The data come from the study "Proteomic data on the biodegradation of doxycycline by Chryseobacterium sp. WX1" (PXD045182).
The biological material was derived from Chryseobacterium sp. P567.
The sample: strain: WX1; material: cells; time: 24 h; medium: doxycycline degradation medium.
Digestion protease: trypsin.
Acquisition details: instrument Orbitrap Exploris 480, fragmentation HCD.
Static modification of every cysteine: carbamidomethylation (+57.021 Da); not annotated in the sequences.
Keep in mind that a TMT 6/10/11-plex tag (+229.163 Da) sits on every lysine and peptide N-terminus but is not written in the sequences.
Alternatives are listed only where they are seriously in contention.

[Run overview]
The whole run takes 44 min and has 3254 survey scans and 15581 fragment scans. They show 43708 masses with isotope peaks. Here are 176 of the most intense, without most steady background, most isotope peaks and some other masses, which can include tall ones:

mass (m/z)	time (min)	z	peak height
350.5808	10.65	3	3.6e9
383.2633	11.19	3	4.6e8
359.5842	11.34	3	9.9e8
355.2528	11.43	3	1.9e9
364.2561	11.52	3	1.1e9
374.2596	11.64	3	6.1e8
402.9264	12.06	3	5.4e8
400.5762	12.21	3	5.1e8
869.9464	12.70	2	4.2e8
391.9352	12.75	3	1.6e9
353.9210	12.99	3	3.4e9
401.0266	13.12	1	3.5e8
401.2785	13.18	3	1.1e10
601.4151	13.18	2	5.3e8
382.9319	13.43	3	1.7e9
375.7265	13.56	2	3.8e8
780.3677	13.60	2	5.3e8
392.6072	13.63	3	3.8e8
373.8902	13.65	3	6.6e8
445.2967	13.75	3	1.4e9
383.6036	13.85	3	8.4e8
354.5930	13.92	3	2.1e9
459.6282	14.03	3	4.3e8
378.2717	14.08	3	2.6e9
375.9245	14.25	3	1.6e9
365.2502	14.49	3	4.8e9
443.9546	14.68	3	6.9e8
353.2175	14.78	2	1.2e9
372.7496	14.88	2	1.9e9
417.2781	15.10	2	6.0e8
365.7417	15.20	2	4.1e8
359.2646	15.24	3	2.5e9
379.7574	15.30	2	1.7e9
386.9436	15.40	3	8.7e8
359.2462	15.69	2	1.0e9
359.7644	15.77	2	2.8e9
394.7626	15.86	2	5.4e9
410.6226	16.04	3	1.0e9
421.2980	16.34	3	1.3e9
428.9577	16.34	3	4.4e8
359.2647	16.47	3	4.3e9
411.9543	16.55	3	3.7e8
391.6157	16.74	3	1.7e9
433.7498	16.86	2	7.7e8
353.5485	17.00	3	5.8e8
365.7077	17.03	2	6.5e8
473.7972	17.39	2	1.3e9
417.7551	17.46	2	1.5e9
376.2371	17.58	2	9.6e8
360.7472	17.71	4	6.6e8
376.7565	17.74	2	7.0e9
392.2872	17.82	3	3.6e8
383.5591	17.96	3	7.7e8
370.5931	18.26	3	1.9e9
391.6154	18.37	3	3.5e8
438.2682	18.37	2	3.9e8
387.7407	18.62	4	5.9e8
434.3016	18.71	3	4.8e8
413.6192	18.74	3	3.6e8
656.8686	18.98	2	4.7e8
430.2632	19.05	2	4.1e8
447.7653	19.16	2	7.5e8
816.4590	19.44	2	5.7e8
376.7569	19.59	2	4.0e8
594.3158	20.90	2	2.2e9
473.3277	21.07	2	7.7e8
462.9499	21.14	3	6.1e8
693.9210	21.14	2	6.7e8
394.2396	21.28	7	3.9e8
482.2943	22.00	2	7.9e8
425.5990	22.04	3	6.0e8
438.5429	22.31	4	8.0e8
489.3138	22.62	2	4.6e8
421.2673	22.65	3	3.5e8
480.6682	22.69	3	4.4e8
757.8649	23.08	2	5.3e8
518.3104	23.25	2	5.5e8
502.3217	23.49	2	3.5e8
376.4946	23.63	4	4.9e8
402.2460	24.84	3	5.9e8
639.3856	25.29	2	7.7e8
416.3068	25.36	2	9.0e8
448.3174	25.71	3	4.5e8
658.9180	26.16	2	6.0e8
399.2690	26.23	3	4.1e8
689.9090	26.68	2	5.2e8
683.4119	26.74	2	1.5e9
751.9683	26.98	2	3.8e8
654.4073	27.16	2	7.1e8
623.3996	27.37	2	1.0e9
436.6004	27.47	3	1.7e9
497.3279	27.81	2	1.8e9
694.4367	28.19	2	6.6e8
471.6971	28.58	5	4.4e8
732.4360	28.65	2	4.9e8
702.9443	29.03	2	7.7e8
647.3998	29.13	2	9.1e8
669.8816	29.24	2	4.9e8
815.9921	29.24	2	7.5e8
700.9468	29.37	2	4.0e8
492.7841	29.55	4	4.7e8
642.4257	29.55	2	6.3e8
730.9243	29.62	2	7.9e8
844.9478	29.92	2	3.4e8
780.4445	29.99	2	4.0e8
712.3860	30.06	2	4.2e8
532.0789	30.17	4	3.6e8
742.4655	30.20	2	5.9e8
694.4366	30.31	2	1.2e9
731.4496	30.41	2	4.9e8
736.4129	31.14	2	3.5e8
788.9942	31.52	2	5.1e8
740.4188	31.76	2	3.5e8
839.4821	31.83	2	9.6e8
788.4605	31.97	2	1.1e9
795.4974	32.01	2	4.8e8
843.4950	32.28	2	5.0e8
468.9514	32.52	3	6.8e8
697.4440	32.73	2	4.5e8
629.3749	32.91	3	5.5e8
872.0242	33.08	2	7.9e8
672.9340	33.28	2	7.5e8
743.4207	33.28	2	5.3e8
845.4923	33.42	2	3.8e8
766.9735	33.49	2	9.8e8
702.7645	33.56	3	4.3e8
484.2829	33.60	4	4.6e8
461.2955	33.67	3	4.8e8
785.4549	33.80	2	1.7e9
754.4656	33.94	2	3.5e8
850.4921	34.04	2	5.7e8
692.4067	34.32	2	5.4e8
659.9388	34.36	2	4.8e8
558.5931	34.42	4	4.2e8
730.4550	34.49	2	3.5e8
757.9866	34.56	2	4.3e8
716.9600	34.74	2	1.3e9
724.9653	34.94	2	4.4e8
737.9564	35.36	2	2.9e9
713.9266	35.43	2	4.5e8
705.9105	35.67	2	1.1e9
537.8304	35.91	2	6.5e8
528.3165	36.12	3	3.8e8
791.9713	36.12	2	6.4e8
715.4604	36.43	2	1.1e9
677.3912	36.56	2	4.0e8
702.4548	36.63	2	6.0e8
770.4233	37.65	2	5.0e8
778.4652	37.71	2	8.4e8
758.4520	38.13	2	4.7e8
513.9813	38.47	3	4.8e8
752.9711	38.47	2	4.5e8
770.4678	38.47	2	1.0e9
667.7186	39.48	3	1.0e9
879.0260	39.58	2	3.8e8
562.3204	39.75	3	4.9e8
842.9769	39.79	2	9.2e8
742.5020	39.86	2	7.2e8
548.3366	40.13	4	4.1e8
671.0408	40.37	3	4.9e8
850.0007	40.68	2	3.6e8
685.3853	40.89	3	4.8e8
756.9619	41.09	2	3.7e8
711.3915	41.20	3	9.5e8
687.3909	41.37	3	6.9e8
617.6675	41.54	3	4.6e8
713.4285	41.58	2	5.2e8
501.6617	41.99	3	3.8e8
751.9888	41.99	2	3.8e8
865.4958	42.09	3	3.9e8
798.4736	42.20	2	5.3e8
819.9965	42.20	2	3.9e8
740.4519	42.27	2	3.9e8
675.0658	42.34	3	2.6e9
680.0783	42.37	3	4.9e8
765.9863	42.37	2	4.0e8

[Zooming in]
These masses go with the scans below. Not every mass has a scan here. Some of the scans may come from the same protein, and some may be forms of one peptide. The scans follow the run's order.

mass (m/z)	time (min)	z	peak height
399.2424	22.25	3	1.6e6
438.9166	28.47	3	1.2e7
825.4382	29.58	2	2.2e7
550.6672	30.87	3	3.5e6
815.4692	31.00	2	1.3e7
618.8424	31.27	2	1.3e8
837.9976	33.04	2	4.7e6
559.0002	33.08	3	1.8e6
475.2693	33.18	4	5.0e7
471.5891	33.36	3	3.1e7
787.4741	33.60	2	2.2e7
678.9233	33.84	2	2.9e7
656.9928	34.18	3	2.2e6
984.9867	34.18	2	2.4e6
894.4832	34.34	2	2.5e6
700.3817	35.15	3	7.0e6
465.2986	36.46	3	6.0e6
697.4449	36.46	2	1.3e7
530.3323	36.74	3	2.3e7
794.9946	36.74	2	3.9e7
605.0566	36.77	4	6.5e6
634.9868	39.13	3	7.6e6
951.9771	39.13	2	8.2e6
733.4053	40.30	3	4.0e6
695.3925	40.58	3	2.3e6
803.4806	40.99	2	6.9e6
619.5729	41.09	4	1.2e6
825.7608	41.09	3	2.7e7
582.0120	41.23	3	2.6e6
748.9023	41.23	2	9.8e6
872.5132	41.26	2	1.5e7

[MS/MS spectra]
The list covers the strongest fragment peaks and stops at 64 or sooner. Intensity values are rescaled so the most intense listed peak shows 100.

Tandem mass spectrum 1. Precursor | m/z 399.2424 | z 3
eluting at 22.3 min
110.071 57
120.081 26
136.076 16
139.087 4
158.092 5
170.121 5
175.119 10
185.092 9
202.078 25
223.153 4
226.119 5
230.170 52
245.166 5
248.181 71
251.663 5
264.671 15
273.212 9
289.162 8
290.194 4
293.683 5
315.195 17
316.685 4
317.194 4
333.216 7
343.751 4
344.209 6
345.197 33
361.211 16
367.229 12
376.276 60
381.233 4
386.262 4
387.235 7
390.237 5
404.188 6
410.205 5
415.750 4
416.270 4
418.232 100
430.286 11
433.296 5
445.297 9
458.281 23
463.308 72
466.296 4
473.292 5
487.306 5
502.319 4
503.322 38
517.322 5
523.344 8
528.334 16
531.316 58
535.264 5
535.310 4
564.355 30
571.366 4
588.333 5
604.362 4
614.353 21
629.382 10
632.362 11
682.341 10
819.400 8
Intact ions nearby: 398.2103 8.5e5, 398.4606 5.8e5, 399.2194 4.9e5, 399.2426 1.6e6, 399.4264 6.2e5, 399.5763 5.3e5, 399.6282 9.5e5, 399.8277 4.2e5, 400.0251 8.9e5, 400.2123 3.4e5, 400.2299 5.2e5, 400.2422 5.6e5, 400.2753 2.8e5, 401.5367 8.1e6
Candidate: MGLTTSK (90%)
Source protein: Efflux RND transporter permease subunit (EU348_18560, A0A411DRR7, Chryseobacterium indologenes)
Interpreted peaks:
- 376.276: y1
- 463.308: y2
- 564.355: y3
- 361.211: b1
- 418.232: b2
- 531.316: b3
- 632.362: b4
- 445.297: y2-H2O
- 223.153: y2-H2O^2
- 381.233: y5-NH3^2
- 614.353: b4-H2O
- 333.216: a1
- 390.237: a2
- 503.322: a3
- 230.170: tag ion

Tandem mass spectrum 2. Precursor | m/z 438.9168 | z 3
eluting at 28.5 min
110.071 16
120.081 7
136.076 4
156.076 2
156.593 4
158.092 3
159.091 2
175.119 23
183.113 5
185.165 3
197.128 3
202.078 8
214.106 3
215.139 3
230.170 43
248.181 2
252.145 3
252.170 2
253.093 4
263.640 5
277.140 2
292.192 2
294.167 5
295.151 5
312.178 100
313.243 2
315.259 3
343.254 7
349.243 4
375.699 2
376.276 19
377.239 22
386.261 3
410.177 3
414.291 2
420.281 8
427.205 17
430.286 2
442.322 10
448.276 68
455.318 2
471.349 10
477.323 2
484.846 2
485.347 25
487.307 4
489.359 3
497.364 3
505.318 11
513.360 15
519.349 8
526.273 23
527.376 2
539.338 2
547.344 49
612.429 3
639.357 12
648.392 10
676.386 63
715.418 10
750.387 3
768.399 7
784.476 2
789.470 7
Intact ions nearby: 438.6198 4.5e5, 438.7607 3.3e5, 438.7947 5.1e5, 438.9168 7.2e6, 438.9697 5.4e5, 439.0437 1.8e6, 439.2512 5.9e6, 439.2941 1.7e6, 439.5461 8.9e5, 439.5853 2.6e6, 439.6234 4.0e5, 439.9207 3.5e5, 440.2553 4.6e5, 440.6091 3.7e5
Candidate: FAVEIVDHR (99%)
Source protein: Glucosidase (EU348_11910, A0A411DNE7, Chryseobacterium indologenes)
Interpreted peaks:
- 175.119: y1
- 312.178: y2
- 156.593: y2^2
- 427.205: y3
- 214.106: y3^2
- 526.273: y4
- 263.640: y4^2
- 639.357: y5
- 768.399: y6
- 377.239: b1
- 448.276: b2
- 547.344: b3
- 676.386: b4
- 789.470: b5
- 158.092: y1-NH3
- 294.167: y2-H2O
- 295.151: y2-NH3
- 410.177: y3-NH3
- 750.387: y6-H2O
- 375.699: y6-H2O^2
- 349.243: a1
- 420.281: a2
- 519.349: a3
- 648.392: a4
- 253.093: int(DH)
- 110.071: immonium H
- 120.081: immonium F
- 230.170: tag ion

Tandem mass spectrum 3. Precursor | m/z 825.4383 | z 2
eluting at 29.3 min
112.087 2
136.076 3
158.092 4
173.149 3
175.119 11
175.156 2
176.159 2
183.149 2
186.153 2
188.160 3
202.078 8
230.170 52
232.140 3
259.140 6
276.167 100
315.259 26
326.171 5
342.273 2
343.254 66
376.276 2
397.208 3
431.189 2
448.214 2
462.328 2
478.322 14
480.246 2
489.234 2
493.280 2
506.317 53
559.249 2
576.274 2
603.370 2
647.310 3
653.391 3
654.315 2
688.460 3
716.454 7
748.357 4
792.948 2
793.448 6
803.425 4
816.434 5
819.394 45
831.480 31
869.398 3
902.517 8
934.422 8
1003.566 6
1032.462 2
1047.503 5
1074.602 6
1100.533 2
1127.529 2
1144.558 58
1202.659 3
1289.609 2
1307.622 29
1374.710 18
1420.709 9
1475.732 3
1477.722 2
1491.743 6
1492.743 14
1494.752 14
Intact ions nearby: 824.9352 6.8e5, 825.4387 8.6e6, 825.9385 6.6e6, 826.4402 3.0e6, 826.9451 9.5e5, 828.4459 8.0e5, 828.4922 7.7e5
Candidate: LYPLDATAQGDTR (99%)
Source protein: DUF885 domain-containing protein (EU348_18890, A0A411DRY4, Chryseobacterium indologenes)
Interpreted peaks:
- 175.119: y1
- 276.167: y2
- 448.214: y4
- 576.274: y5
- 647.310: y6
- 748.357: y7
- 819.394: y8
- 934.422: y9
- 1047.503: y10
- 1144.558: y11
- 1307.622: y12
- 654.315: y12^2
- 343.254: b1
- 506.317: b2
- 603.370: b3
- 716.454: b4
- 831.480: b5
- 902.517: b6
- 1003.566: b7
- 1074.602: b8
- 1202.659: b9
- 1374.710: b11
- 158.092: y1-NH3
- 259.140: y2-NH3
- 431.189: y4-NH3
- 559.249: y5-NH3
- 1127.529: y11-NH3
- 1289.609: y12-H2O
- 315.259: a1
- 478.322: a2
- 688.460: a4
- 816.434: parent-H2O^2
- 326.171: int(PLD)
- 397.208: int(PLDA)
- 489.234: int(YPLD)
- 112.087: immonium R-NH3
- 136.076: immonium Y
- 230.170: tag ion

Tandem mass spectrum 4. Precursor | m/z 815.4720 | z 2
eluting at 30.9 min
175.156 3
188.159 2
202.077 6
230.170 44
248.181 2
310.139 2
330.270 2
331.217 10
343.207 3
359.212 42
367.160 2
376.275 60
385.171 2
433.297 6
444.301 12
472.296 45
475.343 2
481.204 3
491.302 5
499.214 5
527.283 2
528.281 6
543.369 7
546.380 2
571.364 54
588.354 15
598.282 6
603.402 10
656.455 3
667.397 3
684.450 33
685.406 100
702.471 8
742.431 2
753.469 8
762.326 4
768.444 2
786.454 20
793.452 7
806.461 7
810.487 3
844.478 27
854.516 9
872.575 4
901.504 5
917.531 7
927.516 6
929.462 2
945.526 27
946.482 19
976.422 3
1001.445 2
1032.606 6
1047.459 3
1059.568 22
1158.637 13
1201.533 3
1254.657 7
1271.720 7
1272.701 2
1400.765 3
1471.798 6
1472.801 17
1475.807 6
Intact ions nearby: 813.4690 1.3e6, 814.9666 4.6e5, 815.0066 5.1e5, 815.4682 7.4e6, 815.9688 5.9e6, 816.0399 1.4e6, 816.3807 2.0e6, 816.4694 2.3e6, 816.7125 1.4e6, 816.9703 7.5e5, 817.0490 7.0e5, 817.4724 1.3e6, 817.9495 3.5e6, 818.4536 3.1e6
Candidate: EIVLCTPPDK (90%)
Source protein: Histidinol dehydrogenase (hisD, A0A411DTT5, Chryseobacterium indologenes)
Interpreted peaks:
- 376.275: y1
- 491.302: y2
- 588.354: y3
- 685.406: y4
- 786.454: y5
- 946.482: y6
- 1059.568: y7
- 1158.637: y8
- 1271.720: y9
- 359.212: b1
- 472.296: b2
- 571.364: b3
- 684.450: b4
- 844.478: b5
- 945.526: b6
- 1254.657: b9
- 667.397: y4-H2O
- 768.444: y5-H2O
- 929.462: y6-NH3
- 927.516: b6-H2O
- 331.217: a1
- 444.301: a2
- 543.369: a3
- 656.455: a4
- 917.531: a6
- 806.461: parent-H2O^2
- 310.139: int(PPD)
- 230.170: tag ion

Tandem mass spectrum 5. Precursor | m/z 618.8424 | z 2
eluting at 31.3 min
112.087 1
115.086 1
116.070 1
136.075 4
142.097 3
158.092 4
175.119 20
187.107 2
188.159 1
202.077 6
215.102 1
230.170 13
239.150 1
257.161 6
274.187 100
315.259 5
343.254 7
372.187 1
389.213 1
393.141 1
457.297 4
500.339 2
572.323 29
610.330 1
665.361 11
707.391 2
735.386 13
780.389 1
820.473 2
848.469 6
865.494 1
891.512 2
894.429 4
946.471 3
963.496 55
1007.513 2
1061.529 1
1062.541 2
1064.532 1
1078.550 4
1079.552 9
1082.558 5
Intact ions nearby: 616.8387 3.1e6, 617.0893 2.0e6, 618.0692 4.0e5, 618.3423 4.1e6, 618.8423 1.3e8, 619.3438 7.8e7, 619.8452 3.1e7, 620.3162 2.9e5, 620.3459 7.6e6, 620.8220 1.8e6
Candidate: LNDYLDVR (99%)
Source protein: PorT family protein (EU348_09140, A0A411DLV0, Chryseobacterium indologenes)
Interpreted peaks:
- 175.119: y1
- 274.187: y2
- 389.213: y3
- 665.361: y5
- 780.389: y6
- 894.429: y7
- 343.254: b1
- 457.297: b2
- 572.323: b3
- 735.386: b4
- 848.469: b5
- 963.496: b6
- 158.092: y1-NH3
- 257.161: y2-NH3
- 372.187: y3-NH3
- 946.471: b6-NH3
- 315.259: a1
- 707.391: a4
- 820.473: a5
- 610.330: parent-NH3^2
- 187.107: int(DV-CO)
- 215.102: int(DV)
- 393.141: int(NDY)
- 112.087: immonium R-NH3
- 136.075: immonium Y
- 230.170: tag ion

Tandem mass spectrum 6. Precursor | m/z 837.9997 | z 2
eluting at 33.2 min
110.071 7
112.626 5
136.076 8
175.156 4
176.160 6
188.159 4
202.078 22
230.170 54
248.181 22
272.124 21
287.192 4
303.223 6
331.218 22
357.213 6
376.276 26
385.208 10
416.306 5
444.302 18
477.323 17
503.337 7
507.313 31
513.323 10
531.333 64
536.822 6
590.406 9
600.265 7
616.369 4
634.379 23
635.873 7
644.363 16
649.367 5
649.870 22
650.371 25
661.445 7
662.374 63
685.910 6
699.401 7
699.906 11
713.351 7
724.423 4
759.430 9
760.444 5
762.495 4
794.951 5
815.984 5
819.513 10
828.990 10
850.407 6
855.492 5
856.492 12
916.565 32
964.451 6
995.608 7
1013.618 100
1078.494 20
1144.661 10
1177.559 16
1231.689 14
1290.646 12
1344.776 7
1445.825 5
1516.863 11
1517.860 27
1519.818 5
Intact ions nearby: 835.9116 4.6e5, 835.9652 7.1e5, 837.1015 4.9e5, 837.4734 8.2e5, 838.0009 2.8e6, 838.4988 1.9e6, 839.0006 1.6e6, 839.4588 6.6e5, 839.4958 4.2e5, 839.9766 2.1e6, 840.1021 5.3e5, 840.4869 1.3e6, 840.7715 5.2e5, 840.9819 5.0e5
Candidate: TLSMPPGTALTK (99%)
Source protein: Efflux RND transporter permease subunit (EU348_18560, A0A411DRR7, Chryseobacterium indologenes)
Interpreted peaks:
- 376.276: y1
- 477.323: y2
- 590.406: y3
- 661.445: y4
- 762.495: y5
- 819.513: y6
- 916.565: y7
- 1013.618: y8
- 507.313: y8^2
- 1144.661: y9
- 1231.689: y10
- 1344.776: y11
- 331.218: b1
- 444.302: b2
- 531.333: b3
- 662.374: b4
- 759.430: b5
- 995.608: y8-H2O
- 513.323: b3-H2O
- 644.363: b4-H2O
- 303.223: a1
- 416.306: a2
- 503.337: a3
- 634.379: a4
- 828.990: parent-H2O^2
- 230.170: tag ion

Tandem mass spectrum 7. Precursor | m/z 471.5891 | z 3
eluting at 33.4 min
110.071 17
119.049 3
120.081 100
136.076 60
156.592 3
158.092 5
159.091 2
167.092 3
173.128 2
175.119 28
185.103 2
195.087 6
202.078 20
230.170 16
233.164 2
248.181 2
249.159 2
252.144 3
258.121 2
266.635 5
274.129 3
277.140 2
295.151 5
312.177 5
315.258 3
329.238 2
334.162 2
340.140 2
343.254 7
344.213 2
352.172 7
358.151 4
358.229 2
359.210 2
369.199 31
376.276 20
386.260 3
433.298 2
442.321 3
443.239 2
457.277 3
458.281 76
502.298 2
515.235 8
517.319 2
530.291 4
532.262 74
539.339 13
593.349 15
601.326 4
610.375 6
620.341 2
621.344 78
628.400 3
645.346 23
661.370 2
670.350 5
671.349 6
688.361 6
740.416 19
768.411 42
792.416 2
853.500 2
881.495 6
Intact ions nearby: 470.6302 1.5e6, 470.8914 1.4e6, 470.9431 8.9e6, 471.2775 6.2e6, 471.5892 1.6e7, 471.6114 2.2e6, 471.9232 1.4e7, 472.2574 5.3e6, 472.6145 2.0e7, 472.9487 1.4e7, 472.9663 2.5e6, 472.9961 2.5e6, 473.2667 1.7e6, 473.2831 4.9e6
Candidate: IDYFIYGHR (98%)
Source protein: UDP-2,3-diacylglucosamine diphosphatase (EG352_10960, A0A1Z3W448, Chryseobacterium indologenes)
Interpreted peaks:
- 175.119: y1
- 312.177: y2
- 156.592: y2^2
- 369.199: y3
- 185.103: y3^2
- 532.262: y4
- 266.635: y4^2
- 645.346: y5
- 792.416: y6
- 343.254: b1
- 458.281: b2
- 621.344: b3
- 768.411: b4
- 881.495: b5
- 158.092: y1-NH3
- 295.151: y2-NH3
- 352.172: y3-NH3
- 515.235: y4-NH3
- 258.121: y4-NH3^2
- 315.258: a1
- 593.349: a3
- 740.416: a4
- 853.500: a5
- 167.092: int(GH-CO)
- 195.087: int(GH)
- 358.151: int(YGH)
- 110.071: immonium H
- 120.081: immonium F
- 136.076: immonium Y
- 230.170: tag ion

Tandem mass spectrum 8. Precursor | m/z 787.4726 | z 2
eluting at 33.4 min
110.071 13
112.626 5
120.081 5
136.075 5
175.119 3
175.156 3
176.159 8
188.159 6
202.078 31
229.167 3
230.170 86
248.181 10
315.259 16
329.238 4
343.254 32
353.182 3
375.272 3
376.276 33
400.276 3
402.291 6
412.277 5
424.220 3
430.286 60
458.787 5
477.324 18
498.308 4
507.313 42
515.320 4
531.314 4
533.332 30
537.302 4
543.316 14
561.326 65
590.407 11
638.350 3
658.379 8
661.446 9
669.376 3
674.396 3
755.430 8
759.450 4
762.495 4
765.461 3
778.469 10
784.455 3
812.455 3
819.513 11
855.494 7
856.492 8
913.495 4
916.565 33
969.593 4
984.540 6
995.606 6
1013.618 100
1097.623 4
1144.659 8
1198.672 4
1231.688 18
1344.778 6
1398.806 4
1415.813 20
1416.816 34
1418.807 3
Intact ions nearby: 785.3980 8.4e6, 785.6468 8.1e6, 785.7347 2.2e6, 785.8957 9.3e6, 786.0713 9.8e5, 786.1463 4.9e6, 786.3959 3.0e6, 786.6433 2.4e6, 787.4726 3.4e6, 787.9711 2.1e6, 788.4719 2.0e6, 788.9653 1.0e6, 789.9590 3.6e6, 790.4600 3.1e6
Compared with scan 6, the neutral mass is about 101.05 Da lighter. Shared peaks include that scan's y4, y5, y6, y7, y8, y8^2, y9 and y10. Shifted by that mass: scan 6's b2 to 343.254 (b1 here), b3 to 430.286 (b2 here), b4 to 561.326 (b3 here), b5 to 658.379 (b4 here).
Candidate: LSMPPGTALTK (99%)
Source protein: Efflux RND transporter permease subunit (EU348_18560, A0A411DRR7, Chryseobacterium indologenes)
Interpreted peaks:
- 376.276: y1
- 477.324: y2
- 590.407: y3
- 661.446: y4
- 762.495: y5
- 819.513: y6
- 916.565: y7
- 458.787: y7^2
- 1013.618: y8
- 507.313: y8^2
- 1144.659: y9
- 1231.688: y10
- 343.254: b1
- 430.286: b2
- 561.326: b3
- 658.379: b4
- 755.430: b5
- 812.455: b6
- 913.495: b7
- 984.540: b8
- 1097.623: b9
- 1198.672: b10
- 995.606: y8-H2O
- 498.308: y8-H2O^2
- 412.277: b2-H2O
- 543.316: b3-H2O
- 315.259: a1
- 402.291: a2
- 533.332: a3
- 784.455: a6
- 778.469: parent-H2O^2
- 353.182: int(PPGT)
- 424.220: int(PPGTA)
- 537.302: int(PPGTAL)
- 230.170: tag ion

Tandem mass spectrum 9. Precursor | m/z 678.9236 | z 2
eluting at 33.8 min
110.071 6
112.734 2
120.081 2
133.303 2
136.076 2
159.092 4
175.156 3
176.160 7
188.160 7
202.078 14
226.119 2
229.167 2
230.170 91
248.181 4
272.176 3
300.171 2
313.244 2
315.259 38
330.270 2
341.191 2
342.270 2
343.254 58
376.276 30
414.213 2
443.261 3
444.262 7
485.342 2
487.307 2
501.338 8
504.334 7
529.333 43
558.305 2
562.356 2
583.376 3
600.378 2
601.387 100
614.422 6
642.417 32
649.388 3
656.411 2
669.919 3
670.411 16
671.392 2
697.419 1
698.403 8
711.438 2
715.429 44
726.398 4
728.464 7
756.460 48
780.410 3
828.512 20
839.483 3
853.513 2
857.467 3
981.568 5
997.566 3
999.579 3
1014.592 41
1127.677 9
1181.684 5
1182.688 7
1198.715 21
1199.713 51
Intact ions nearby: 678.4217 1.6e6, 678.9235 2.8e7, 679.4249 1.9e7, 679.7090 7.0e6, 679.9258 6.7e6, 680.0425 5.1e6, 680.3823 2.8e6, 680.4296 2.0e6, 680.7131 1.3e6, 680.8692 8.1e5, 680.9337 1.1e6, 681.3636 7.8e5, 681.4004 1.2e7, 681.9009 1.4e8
Candidate: IWLNPQK (99%)
Source protein: Efflux RND transporter permease subunit (EU348_18560, A0A411DRR7, Chryseobacterium indologenes)
Interpreted peaks:
- 376.276: y1
- 504.334: y2
- 601.387: y3
- 715.429: y4
- 828.512: y5
- 1014.592: y6
- 343.254: b1
- 529.333: b2
- 642.417: b3
- 756.460: b4
- 853.513: b5
- 981.568: b6
- 487.307: y2-NH3
- 583.376: y3-H2O
- 697.419: y4-H2O
- 698.403: y4-NH3
- 997.566: y6-NH3
- 315.259: a1
- 501.338: a2
- 614.422: a3
- 728.464: a4
- 669.919: parent-H2O^2
- 670.411: parent-NH3^2
- 226.119: int(PQ)
- 272.176: int(WL-CO)
- 300.171: int(WL)
- 414.213: int(WLN)
- 159.092: immonium W
- 230.170: tag ion

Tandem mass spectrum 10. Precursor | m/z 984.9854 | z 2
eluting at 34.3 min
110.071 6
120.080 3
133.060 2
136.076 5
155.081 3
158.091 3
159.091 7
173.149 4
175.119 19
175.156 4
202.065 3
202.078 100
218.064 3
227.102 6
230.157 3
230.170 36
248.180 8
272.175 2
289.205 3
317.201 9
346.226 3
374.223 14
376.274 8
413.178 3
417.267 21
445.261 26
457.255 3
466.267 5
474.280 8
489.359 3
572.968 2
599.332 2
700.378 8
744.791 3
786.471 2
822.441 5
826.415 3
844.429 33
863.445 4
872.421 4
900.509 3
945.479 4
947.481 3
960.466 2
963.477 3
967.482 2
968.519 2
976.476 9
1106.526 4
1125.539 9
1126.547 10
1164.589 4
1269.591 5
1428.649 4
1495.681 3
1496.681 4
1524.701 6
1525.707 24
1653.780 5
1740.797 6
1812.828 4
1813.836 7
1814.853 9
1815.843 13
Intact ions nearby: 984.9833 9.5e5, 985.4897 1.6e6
Candidate: SGAPGTYFDGSPEWIR (99%)
Source protein: Aldo/keto reductase (EU348_09665, A0A411DM72, Chryseobacterium indologenes)
Interpreted peaks:
- 175.119: y1
- 474.280: y3
- 844.429: y7
- 1106.526: y9
- 1524.701: y13
- 317.201: b1
- 374.223: b2
- 445.261: b3
- 599.332: b5
- 700.378: b6
- 863.445: b7
- 1125.539: b9
- 1269.591: b11
- 1495.681: b13
- 158.091: y1-NH3
- 457.255: y3-NH3
- 826.415: y7-H2O
- 289.205: a1
- 346.226: a2
- 417.267: a3
- 976.476: parent-NH3^2
- 413.178: int(PEW)
- 120.080: immonium F
- 136.076: immonium Y
- 159.091: immonium W
- 230.170: tag ion
- 1126.547: b9 isotope
- 1496.681: b13 isotope

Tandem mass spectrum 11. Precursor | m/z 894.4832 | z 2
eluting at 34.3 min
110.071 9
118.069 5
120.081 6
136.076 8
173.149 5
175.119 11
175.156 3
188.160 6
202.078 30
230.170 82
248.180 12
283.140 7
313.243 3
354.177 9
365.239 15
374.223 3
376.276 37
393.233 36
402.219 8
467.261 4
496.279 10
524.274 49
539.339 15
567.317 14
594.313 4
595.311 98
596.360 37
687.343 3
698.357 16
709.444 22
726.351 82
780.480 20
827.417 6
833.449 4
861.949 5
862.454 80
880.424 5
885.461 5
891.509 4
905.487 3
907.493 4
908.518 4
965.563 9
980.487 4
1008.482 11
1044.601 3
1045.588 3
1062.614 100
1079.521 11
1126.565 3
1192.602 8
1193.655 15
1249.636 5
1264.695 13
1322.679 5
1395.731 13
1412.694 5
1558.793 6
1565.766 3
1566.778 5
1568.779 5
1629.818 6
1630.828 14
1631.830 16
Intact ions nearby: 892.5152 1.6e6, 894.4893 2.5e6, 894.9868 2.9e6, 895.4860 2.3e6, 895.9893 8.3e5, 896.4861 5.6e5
Candidate: YMAMPGQALGYK (99%)
Source protein: DUF885 domain-containing protein (EU348_18890, A0A411DRY4, Chryseobacterium indologenes)
Interpreted peaks:
- 376.276: y1
- 539.339: y2
- 596.360: y3
- 709.444: y4
- 780.480: y5
- 965.563: y7
- 1062.614: y8
- 1193.655: y9
- 1264.695: y10
- 1395.731: y11
- 393.233: b1
- 524.274: b2
- 595.311: b3
- 726.351: b4
- 880.424: b6
- 1008.482: b7
- 1079.521: b8
- 1192.602: b9
- 1249.636: b10
- 1412.694: b11
- 891.509: y6-NH3
- 1045.588: y8-NH3
- 365.239: a1
- 496.279: a2
- 567.317: a3
- 698.357: a4
- 980.487: a7
- 283.140: int(PGQ)
- 354.177: int(PGQA)
- 467.261: int(PGQAL)
- 136.076: immonium Y
- 230.170: tag ion

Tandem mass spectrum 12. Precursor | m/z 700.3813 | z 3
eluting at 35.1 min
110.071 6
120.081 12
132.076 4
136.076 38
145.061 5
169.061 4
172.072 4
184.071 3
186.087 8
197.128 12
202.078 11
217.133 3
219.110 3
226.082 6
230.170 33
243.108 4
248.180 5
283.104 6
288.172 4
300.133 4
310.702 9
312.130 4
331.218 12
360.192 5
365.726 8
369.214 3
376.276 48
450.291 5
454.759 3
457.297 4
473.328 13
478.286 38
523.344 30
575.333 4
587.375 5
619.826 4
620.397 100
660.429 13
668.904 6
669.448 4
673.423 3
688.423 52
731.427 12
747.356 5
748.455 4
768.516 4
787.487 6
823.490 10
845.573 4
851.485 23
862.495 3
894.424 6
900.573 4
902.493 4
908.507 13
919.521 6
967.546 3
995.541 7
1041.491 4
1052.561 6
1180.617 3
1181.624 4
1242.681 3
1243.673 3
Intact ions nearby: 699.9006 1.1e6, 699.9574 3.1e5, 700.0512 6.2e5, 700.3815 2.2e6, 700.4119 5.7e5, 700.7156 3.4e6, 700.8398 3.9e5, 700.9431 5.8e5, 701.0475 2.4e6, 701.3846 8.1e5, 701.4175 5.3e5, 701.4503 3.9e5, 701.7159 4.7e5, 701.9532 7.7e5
Candidate: TFPLYGSGQGNQPFK (99%)
Source protein: DUF885 domain-containing protein (EU348_18890, A0A411DRY4, Chryseobacterium indologenes)
Interpreted peaks:
- 376.276: y1
- 523.344: y2
- 620.397: y3
- 310.702: y3^2
- 748.455: y4
- 862.495: y5
- 919.521: y6
- 331.218: b1
- 478.286: b2
- 575.333: b3
- 688.423: b4
- 851.485: b5
- 908.507: b6
- 995.541: b7
- 1052.561: b8
- 1180.617: b9
- 731.427: y4-NH3
- 902.493: y6-NH3
- 450.291: a2
- 660.429: a4
- 823.490: a5
- 967.546: a7
- 145.061: int(GS)
- 172.072: int(GN)
- 186.087: int(GQ)
- 243.108: int(NQ)
- 300.133: int(QGN)
- 120.081: immonium F
- 136.076: immonium Y
- 230.170: tag ion
- 1181.624: b9 isotope

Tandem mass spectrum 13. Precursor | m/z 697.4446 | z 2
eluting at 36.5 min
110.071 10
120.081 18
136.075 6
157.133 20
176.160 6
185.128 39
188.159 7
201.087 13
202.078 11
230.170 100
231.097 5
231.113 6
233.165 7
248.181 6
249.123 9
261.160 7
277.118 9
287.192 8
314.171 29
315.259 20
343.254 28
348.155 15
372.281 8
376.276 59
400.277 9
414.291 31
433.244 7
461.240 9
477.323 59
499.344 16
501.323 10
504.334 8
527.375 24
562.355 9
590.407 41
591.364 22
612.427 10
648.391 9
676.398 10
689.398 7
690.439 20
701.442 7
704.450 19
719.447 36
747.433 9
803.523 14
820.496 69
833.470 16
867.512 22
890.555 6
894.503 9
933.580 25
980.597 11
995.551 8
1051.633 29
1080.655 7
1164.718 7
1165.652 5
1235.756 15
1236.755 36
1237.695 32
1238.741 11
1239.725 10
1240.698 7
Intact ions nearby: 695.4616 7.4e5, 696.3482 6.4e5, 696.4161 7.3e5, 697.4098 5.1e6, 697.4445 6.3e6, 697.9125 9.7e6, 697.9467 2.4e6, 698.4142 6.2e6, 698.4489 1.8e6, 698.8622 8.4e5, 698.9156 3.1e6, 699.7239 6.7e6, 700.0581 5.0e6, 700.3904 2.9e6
Candidate: IALYLSQK (99%)
Source protein: UDP-2,3-diacylglucosamine diphosphatase (EG352_10960, A0A1Z3W448, Chryseobacterium indologenes)
Interpreted peaks:
- 376.276: y1
- 504.334: y2
- 591.364: y3
- 704.450: y4
- 867.512: y5
- 980.597: y6
- 1051.633: y7
- 343.254: b1
- 414.291: b2
- 527.375: b3
- 690.439: b4
- 803.523: b5
- 890.555: b6
- 315.259: a1
- 136.075: immonium Y
- 230.170: tag ion

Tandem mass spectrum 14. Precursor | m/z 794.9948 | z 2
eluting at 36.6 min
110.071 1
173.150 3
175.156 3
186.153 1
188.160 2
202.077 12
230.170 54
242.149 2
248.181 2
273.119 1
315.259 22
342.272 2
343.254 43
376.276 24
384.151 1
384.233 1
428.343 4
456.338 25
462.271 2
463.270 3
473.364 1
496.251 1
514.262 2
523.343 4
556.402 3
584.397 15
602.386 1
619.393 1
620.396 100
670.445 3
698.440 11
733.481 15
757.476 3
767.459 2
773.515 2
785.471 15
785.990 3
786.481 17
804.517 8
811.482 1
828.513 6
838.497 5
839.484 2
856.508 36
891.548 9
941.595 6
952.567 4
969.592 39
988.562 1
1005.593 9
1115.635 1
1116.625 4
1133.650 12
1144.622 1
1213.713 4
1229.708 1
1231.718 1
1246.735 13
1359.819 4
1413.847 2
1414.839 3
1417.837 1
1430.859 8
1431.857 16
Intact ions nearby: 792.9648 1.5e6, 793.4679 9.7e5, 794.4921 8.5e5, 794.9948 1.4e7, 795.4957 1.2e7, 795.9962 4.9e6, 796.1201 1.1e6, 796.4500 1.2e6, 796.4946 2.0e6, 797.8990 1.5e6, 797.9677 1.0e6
Candidate: IIQNSALPFK (99%)
Source protein: TetR/AcrR family transcriptional regulator (EU348_15820, A0A411DQC8, Chryseobacterium indologenes)
Interpreted peaks:
- 376.276: y1
- 523.343: y2
- 620.396: y3
- 733.481: y4
- 804.517: y5
- 891.548: y6
- 1005.593: y7
- 1133.650: y8
- 1246.735: y9
- 343.254: b1
- 456.338: b2
- 584.397: b3
- 698.440: b4
- 785.471: b5
- 856.508: b6
- 969.592: b7
- 1213.713: b9
- 602.386: y3-H2O
- 988.562: y7-NH3
- 1115.635: y8-H2O
- 1116.625: y8-NH3
- 1229.708: y9-NH3
- 767.459: b5-H2O
- 838.497: b6-H2O
- 839.484: b6-NH3
- 952.567: b7-NH3
- 315.259: a1
- 428.343: a2
- 556.402: a3
- 670.445: a4
- 757.476: a5
- 828.513: a6
- 941.595: a7
- 785.990: parent-H2O^2
- 786.481: parent-NH3^2
- 242.149: int(IQ)
- 273.119: int(NSA)
- 230.170: tag ion

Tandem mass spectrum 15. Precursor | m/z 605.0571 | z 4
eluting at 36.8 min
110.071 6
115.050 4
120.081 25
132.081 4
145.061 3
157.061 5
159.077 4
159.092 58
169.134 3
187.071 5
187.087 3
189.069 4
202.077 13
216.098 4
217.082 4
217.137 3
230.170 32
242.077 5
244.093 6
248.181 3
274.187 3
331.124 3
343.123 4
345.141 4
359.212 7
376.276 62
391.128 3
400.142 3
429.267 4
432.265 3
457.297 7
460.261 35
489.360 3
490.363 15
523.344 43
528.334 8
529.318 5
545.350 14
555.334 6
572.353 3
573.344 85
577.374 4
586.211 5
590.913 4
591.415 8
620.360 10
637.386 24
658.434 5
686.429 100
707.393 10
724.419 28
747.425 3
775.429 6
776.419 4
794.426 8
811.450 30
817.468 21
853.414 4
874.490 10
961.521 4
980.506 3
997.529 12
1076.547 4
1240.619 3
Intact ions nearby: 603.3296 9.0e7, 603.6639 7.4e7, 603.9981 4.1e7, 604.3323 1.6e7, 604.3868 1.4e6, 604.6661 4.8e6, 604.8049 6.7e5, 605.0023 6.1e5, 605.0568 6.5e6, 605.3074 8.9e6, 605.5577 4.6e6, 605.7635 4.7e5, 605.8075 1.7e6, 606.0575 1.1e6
Candidate: ETILMGSDTGGEWSSNFK (99%)
Source protein: VOC family protein (EU348_02950, A0A411DIH7, Chryseobacterium indologenes)
Interpreted peaks:
- 376.276: y1
- 523.344: y2
- 637.386: y3
- 724.419: y4
- 811.450: y5
- 997.529: y6
- 1240.619: y9
- 359.212: b1
- 460.261: b2
- 573.344: b3
- 686.429: b4
- 817.468: b5
- 874.490: b6
- 961.521: b7
- 1076.547: b8
- 620.360: y3-NH3
- 707.393: y4-NH3
- 794.426: y5-NH3
- 980.506: y6-NH3
- 555.334: b3-H2O
- 432.265: a2
- 545.350: a3
- 658.434: a4
- 115.050: int(GG)
- 145.061: int(GS)
- 159.077: int(TG)
- 187.071: int(GE)
- 189.069: int(MG)
- 216.098: int(TGG)
- 217.082: int(DT)
- 244.093: int(GGE)
- 331.124: int(DTGG)
- 345.141: int(TGGE)
- 391.128: int(MGSD)
- 120.081: immonium F
- 159.092: immonium W
- 230.170: tag ion

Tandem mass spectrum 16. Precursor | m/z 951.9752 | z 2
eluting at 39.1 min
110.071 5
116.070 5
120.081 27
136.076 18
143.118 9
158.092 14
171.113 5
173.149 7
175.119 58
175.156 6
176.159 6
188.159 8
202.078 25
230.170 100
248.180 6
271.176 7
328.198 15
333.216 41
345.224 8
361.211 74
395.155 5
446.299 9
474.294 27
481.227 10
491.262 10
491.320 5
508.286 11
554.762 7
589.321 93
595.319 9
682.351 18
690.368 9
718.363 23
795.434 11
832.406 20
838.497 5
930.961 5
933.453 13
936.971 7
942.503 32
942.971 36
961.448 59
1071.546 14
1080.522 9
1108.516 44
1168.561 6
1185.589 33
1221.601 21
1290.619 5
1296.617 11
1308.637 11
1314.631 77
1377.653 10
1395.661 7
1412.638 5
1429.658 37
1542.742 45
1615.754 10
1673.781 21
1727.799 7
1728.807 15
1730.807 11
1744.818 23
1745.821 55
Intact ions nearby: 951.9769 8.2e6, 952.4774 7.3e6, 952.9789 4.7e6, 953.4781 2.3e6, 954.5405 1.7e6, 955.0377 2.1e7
Candidate: MLDENEFLSSYGIR (99%)
Source protein: Glucosidase (EU348_11910, A0A411DNE7, Chryseobacterium indologenes)
Interpreted peaks:
- 175.119: y1
- 345.224: y3
- 508.286: y4
- 595.319: y5
- 682.351: y6
- 795.434: y7
- 942.503: y8
- 1071.546: y9
- 1185.589: y10
- 1314.631: y11
- 1429.658: y12
- 1542.742: y13
- 361.211: b1
- 474.294: b2
- 589.321: b3
- 718.363: b4
- 832.406: b5
- 961.448: b6
- 1108.516: b7
- 1221.601: b8
- 1308.637: b9
- 1395.661: b10
- 1615.754: b12
- 158.092: y1-NH3
- 271.176: y2-NH3
- 328.198: y3-NH3
- 491.262: y4-NH3
- 1168.561: y10-NH3
- 1296.617: y11-H2O
- 1412.638: y12-NH3
- 1290.619: b9-H2O
- 1377.653: b10-H2O
- 333.216: a1
- 446.299: a2
- 690.368: a4
- 933.453: a6
- 1080.522: a7
- 942.971: parent-H2O^2
- 143.118: int(GI-CO)
- 171.113: int(GI)
- 395.155: int(SSYG)
- 120.081: immonium F
- 136.076: immonium Y
- 230.170: tag ion

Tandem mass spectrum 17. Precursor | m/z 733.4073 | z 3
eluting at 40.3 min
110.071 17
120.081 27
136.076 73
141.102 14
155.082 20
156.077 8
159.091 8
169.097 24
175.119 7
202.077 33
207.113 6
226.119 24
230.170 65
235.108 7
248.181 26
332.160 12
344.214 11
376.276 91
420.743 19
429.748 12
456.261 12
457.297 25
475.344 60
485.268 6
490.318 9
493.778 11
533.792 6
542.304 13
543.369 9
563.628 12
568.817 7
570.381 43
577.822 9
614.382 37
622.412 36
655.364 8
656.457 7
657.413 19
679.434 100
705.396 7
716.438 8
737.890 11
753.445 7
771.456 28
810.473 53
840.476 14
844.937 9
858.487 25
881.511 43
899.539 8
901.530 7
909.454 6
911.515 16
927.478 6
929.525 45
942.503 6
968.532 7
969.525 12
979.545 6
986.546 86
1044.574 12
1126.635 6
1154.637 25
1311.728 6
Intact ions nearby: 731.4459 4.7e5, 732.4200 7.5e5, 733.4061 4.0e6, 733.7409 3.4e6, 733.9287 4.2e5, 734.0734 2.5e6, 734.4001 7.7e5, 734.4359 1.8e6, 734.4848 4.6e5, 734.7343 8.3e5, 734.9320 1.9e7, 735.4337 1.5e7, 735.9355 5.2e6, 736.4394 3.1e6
Candidate: NLLSNSAGPAYAMGFVK (99%)
Source protein: Efflux RND transporter permease subunit (EU348_18560, A0A411DRR7, Chryseobacterium indologenes)
Interpreted peaks:
- 376.276: y1
- 475.344: y2
- 622.412: y3
- 679.434: y4
- 810.473: y5
- 881.511: y6
- 1044.574: y7
- 344.214: b1
- 457.297: b2
- 570.381: b3
- 657.413: b4
- 771.456: b5
- 858.487: b6
- 929.525: b7
- 986.546: b8
- 1154.637: b10
- 753.445: b5-H2O
- 840.476: b6-H2O
- 911.515: b7-H2O
- 968.532: b8-H2O
- 969.525: b8-NH3
- 901.530: a7
- 1126.635: a10
- 141.102: int(PA-CO)
- 155.082: int(GP)
- 169.097: int(PA)
- 207.113: int(AY-CO)
- 226.119: int(AGP)
- 235.108: int(AY)
- 332.160: int(PAY)
- 120.081: immonium F
- 136.076: immonium Y
- 230.170: tag ion

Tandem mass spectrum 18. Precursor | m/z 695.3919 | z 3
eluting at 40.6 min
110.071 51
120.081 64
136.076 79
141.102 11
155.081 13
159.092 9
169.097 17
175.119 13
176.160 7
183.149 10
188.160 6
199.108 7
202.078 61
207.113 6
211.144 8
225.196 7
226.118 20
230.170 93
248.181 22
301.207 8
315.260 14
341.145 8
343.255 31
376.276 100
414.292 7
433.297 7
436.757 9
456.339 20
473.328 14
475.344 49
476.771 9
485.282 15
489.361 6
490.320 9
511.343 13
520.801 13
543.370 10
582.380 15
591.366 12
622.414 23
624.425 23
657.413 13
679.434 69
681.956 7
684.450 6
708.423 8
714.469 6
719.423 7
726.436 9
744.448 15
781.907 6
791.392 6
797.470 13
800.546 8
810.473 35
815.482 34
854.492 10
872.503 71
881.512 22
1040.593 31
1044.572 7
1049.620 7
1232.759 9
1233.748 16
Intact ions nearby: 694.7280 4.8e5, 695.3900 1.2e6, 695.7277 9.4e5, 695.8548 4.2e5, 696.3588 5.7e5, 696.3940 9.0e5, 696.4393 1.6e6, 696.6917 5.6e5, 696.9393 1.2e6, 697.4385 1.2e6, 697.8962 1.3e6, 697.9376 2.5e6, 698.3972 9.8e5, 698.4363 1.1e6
Against scan 17, this peptide measures about 114.05 Da lighter. The peaks in common include scan 17's y1, y2, y3, y4, y5, y6 and y7. Shifted by that mass: scan 17's b2 to 343.255 (b1 here), b3 to 456.339 (b2 here), b4 to 543.370 (b3 here), b5 to 657.413 (b4 here), b6 to 744.448 (b5 here).
Candidate: LLSNSAGPAYAMGFVK (99%)
Source protein: Efflux RND transporter permease subunit (EU348_18560, A0A411DRR7, Chryseobacterium indologenes)
Interpreted peaks:
- 376.276: y1
- 475.344: y2
- 622.414: y3
- 679.434: y4
- 810.473: y5
- 881.512: y6
- 1044.572: y7
- 343.255: b1
- 456.339: b2
- 543.370: b3
- 657.413: b4
- 744.448: b5
- 815.482: b6
- 872.503: b7
- 1040.593: b9
- 726.436: b5-H2O
- 797.470: b6-H2O
- 854.492: b7-H2O
- 315.260: a1
- 141.102: int(PA-CO)
- 155.081: int(GP)
- 169.097: int(PA)
- 226.118: int(AGP)
- 120.081: immonium F
- 136.076: immonium Y
- 230.170: tag ion

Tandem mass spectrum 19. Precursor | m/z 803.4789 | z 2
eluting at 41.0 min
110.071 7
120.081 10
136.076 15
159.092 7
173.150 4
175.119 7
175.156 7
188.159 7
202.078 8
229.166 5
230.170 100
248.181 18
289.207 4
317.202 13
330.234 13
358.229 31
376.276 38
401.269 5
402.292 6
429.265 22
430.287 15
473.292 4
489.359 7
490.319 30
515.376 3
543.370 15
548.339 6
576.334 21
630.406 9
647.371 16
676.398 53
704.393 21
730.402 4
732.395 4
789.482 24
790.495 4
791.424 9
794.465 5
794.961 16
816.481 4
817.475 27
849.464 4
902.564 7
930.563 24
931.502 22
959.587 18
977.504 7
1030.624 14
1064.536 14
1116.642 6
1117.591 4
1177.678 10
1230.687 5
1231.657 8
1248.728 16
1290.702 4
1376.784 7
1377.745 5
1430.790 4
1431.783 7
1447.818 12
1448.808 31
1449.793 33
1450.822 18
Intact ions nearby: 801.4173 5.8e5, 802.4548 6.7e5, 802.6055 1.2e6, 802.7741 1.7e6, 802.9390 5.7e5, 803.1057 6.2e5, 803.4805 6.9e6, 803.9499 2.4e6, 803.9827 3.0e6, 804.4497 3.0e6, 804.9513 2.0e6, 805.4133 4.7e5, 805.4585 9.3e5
Candidate: QAFAGLLWNK (99%)
Source protein: Glucosidase (EU348_11910, A0A411DNE7, Chryseobacterium indologenes)
Interpreted peaks:
- 376.276: y1
- 490.319: y2
- 676.398: y3
- 789.482: y4
- 902.564: y5
- 959.587: y6
- 1030.624: y7
- 1248.728: y9
- 358.229: b1
- 429.265: b2
- 576.334: b3
- 647.371: b4
- 704.393: b5
- 817.475: b6
- 930.563: b7
- 1116.642: b8
- 1230.687: b9
- 473.292: y2-NH3
- 330.234: a1
- 401.269: a2
- 548.339: a3
- 794.961: parent-NH3^2
- 120.081: immonium F
- 159.092: immonium W
- 230.170: tag ion

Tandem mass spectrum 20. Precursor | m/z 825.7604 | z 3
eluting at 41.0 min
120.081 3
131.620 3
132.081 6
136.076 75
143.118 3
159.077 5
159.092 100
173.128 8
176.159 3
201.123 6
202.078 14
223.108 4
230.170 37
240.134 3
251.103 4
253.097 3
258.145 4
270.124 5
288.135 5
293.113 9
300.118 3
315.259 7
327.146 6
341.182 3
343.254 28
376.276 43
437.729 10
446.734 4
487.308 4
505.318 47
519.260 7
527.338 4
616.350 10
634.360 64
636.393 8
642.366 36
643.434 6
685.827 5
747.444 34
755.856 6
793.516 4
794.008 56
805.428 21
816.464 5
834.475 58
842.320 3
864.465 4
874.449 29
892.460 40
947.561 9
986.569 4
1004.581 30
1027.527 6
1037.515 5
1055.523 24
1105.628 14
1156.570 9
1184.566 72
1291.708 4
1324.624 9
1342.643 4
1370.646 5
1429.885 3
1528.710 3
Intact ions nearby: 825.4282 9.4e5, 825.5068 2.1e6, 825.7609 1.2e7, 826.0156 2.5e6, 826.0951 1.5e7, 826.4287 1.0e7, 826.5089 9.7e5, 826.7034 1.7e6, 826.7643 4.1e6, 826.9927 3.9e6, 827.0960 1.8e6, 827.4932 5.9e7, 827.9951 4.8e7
Candidate: LPSDYSYEWTGLSLEEK (99%)
Source protein: Efflux RND transporter permease subunit (EU348_18560, A0A411DRR7, Chryseobacterium indologenes)
Interpreted peaks:
- 376.276: y1
- 505.318: y2
- 634.360: y3
- 747.444: y4
- 834.475: y5
- 947.561: y6
- 1004.581: y7
- 1105.628: y8
- 1291.708: y9
- 343.254: b1
- 527.338: b3
- 642.366: b4
- 805.428: b5
- 892.460: b6
- 1055.523: b7
- 1184.566: b8
- 1370.646: b9
- 1528.710: b11
- 487.308: y2-H2O
- 616.350: y3-H2O
- 816.464: y5-H2O
- 986.569: y7-H2O
- 874.449: b6-H2O
- 1037.515: b7-H2O
- 315.259: a1
- 864.465: a6
- 1027.527: a7
- 1156.570: a8
- 1342.643: a9
- 159.077: int(TG)
- 173.128: int(LS-CO)
- 201.123: int(LS)
- 223.108: int(YS-CO)
- 240.134: int(GLS-H2O)
- 251.103: int(YS)
- 258.145: int(GLS)
- 270.124: int(WT-H2O)
- 288.135: int(WT)
- 293.113: int(YE)
- 300.118: int(PSD)
- 136.076: immonium Y
- 159.092: immonium W
- 230.170: tag ion

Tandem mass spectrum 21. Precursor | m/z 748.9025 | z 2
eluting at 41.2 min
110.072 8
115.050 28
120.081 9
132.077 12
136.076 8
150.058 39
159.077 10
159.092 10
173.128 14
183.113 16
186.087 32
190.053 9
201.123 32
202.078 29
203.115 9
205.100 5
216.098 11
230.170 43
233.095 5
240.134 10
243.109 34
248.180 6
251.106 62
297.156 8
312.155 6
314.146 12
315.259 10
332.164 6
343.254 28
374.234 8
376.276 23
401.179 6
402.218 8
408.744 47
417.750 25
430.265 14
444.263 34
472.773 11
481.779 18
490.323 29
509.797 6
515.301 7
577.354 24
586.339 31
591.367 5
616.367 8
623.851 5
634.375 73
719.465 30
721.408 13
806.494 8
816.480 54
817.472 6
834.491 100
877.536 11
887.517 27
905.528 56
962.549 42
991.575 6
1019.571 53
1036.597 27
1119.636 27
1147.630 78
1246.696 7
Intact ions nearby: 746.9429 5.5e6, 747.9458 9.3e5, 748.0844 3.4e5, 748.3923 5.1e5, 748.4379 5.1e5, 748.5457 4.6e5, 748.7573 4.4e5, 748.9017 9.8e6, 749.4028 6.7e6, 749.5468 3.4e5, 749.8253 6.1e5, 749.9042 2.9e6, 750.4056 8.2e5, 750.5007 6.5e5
Candidate: LFSGLSAGGQVTM (99%)
Source protein: VOC family protein (EU348_02950, A0A411DIH7, Chryseobacterium indologenes)
Interpreted peaks:
- 150.058: y1
- 251.106: y2
- 343.254: b1
- 490.323: b2
- 577.354: b3
- 634.375: b4
- 834.491: b6
- 905.528: b7
- 962.549: b8
- 1019.571: b9
- 1147.630: b10
- 1246.696: b11
- 233.095: y2-H2O
- 332.164: y3-H2O
- 616.367: b4-H2O
- 816.480: b6-H2O
- 887.517: b7-H2O
- 315.259: a1
- 806.494: a6
- 877.536: a7
- 991.575: a9
- 1119.636: a10
- 115.050: int(GG)
- 159.077: int(SA)
- 173.128: int(LS-CO)
- 183.113: int(LS-H2O)
- 186.087: int(GQ)
- 201.123: int(LS)
- 216.098: int(SAG)
- 243.109: int(GGQ)
- 314.146: int(AGGQ)
- 120.081: immonium F
- 230.170: tag ion

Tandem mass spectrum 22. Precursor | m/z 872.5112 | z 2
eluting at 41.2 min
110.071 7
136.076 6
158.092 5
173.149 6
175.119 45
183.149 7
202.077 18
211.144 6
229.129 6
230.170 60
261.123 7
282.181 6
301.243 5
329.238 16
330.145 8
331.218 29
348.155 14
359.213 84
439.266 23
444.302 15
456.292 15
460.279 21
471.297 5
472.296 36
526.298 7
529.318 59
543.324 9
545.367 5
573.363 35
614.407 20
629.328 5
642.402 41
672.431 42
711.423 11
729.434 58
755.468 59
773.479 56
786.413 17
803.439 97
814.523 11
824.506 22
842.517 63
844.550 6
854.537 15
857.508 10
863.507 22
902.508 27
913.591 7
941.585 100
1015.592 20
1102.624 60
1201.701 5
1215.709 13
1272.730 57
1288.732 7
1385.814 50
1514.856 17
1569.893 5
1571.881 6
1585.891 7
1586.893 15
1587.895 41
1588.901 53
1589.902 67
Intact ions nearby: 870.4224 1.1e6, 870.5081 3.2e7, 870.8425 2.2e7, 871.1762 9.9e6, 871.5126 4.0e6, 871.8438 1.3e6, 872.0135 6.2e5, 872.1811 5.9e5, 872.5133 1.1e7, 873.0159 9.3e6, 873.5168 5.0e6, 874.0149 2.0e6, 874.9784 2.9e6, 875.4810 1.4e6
Candidate: ELGISLVPYSPLAR (99%)
Source protein: Aldo/keto reductase (EU348_09665, A0A411DM72, Chryseobacterium indologenes)
Interpreted peaks:
- 175.119: y1
- 456.292: y4
- 543.324: y5
- 803.439: y7
- 902.508: y8
- 1015.592: y9
- 1102.624: y10
- 1215.709: y11
- 1272.730: y12
- 359.213: b1
- 472.296: b2
- 529.318: b3
- 642.402: b4
- 729.434: b5
- 842.517: b6
- 941.585: b7
- 1201.701: b9
- 1288.732: b10
- 1569.893: b13
- 158.092: y1-NH3
- 229.129: y2-NH3
- 439.266: y4-NH3
- 526.298: y5-NH3
- 786.413: y7-NH3
- 711.423: b5-H2O
- 824.506: b6-H2O
- 331.218: a1
- 444.302: a2
- 614.407: a4
- 814.523: a6
- 913.591: a7
- 863.507: parent-H2O^2
- 183.149: int(PL-CO)
- 211.144: int(PL)
- 261.123: int(PY)
- 282.181: int(PLA)
- 330.145: int(PYS-H2O)
- 348.155: int(PYS)
- 629.328: int(PYSPLA)
- 136.076: immonium Y
- 230.170: tag ion

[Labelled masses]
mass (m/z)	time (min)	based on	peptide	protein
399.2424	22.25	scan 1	MGLTTSK	Efflux RND transporter permease subunit (A0A411DRR7)
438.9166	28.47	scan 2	FAVEIVDHR	Glucosidase (A0A411DNE7)
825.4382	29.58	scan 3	LYPLDATAQGDTR	DUF885 domain-containing protein (A0A411DRY4)
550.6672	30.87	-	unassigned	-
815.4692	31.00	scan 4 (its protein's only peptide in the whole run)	EIVLCTPPDK	hisD (rests on one peptide)
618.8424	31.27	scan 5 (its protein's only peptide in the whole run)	LNDYLDVR	PorT family protein (A0A411DLV0) (rests on one peptide)
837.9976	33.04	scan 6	TLSMPPGTALTK	Efflux RND transporter permease subunit (A0A411DRR7)
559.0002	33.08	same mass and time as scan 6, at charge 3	TLSMPPGTALTK	Efflux RND transporter permease subunit (A0A411DRR7)
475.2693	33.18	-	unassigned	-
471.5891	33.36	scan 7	IDYFIYGHR	UDP-2,3-diacylglucosamine diphosphatase (A0A1Z3W448)
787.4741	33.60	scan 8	LSMPPGTALTK	Efflux RND transporter permease subunit (A0A411DRR7)
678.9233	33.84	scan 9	IWLNPQK	Efflux RND transporter permease subunit (A0A411DRR7)
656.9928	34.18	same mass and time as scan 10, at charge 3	SGAPGTYFDGSPEWIR	Aldo/keto reductase (A0A411DM72)
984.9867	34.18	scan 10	SGAPGTYFDGSPEWIR	Aldo/keto reductase (A0A411DM72)
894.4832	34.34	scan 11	YMAMPGQALGYK	DUF885 domain-containing protein (A0A411DRY4)
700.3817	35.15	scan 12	TFPLYGSGQGNQPFK	DUF885 domain-containing protein (A0A411DRY4)
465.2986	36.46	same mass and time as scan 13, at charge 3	IALYLSQK	UDP-2,3-diacylglucosamine diphosphatase (A0A1Z3W448)
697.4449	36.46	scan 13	IALYLSQK	UDP-2,3-diacylglucosamine diphosphatase (A0A1Z3W448)
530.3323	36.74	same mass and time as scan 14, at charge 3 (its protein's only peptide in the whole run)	IIQNSALPFK	TetR/AcrR family transcriptional regulator (A0A411DQC8) (rests on one peptide)
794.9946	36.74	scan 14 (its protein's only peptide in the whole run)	IIQNSALPFK	TetR/AcrR family transcriptional regulator (A0A411DQC8) (rests on one peptide)
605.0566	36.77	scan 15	ETILMGSDTGGEWSSNFK	VOC family protein (A0A411DIH7)
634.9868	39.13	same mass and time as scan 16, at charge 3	MLDENEFLSSYGIR	Glucosidase (A0A411DNE7)
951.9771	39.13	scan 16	MLDENEFLSSYGIR	Glucosidase (A0A411DNE7)
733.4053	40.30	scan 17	NLLSNSAGPAYAMGFVK	Efflux RND transporter permease subunit (A0A411DRR7)
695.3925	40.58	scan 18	LLSNSAGPAYAMGFVK	Efflux RND transporter permease subunit (A0A411DRR7)
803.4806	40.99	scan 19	QAFAGLLWNK	Glucosidase (A0A411DNE7)
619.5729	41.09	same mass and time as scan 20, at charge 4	LPSDYSYEWTGLSLEEK	Efflux RND transporter permease subunit (A0A411DRR7)
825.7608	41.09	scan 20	LPSDYSYEWTGLSLEEK	Efflux RND transporter permease subunit (A0A411DRR7)
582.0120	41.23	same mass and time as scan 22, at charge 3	ELGISLVPYSPLAR	Aldo/keto reductase (A0A411DM72)
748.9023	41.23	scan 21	LFSGLSAGGQVTM	VOC family protein (A0A411DIH7)
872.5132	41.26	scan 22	ELGISLVPYSPLAR	Aldo/keto reductase (A0A411DM72)

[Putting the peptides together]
- Scans 1, 6, 8, 9, 17, 18 and 20: 7 peptides of Efflux RND transporter permease subunit (EU348_18560, A0A411DRR7, Chryseobacterium indologenes). These scans cover residues 125-131, 188-194, 576-587, 615-631 and 850-866 of its 1052 residues.
- Scans 2, 16 and 19: 3 peptides of Glucosidase (EU348_11910, A0A411DNE7, Chryseobacterium indologenes). These scans cover residues 355-364, 636-644 and 699-712 of its 871 residues.
- Scans 3, 11 and 12: 3 peptides of DUF885 domain-containing protein (EU348_18890, A0A411DRY4, Chryseobacterium indologenes). These scans cover residues 50-62, 138-152 and 534-545 of its 598 residues.
- Scans 7 and 13: 2 peptides of UDP-2,3-diacylglucosamine diphosphatase (EG352_10960, A0A1Z3W448, Chryseobacterium indologenes). These scans cover residues 168-175 and 208-216 of its 256 residues.
- Scans 10 and 22: 2 peptides of Aldo/keto reductase (EU348_09665, A0A411DM72, Chryseobacterium indologenes). These scans cover residues 94-109 and 200-213 of its 333 residues.
- Scans 15 and 21: 2 peptides of VOC family protein (EU348_02950, A0A411DIH7, Chryseobacterium indologenes). These scans cover residues 64-81 and 101-113 of its 149 residues.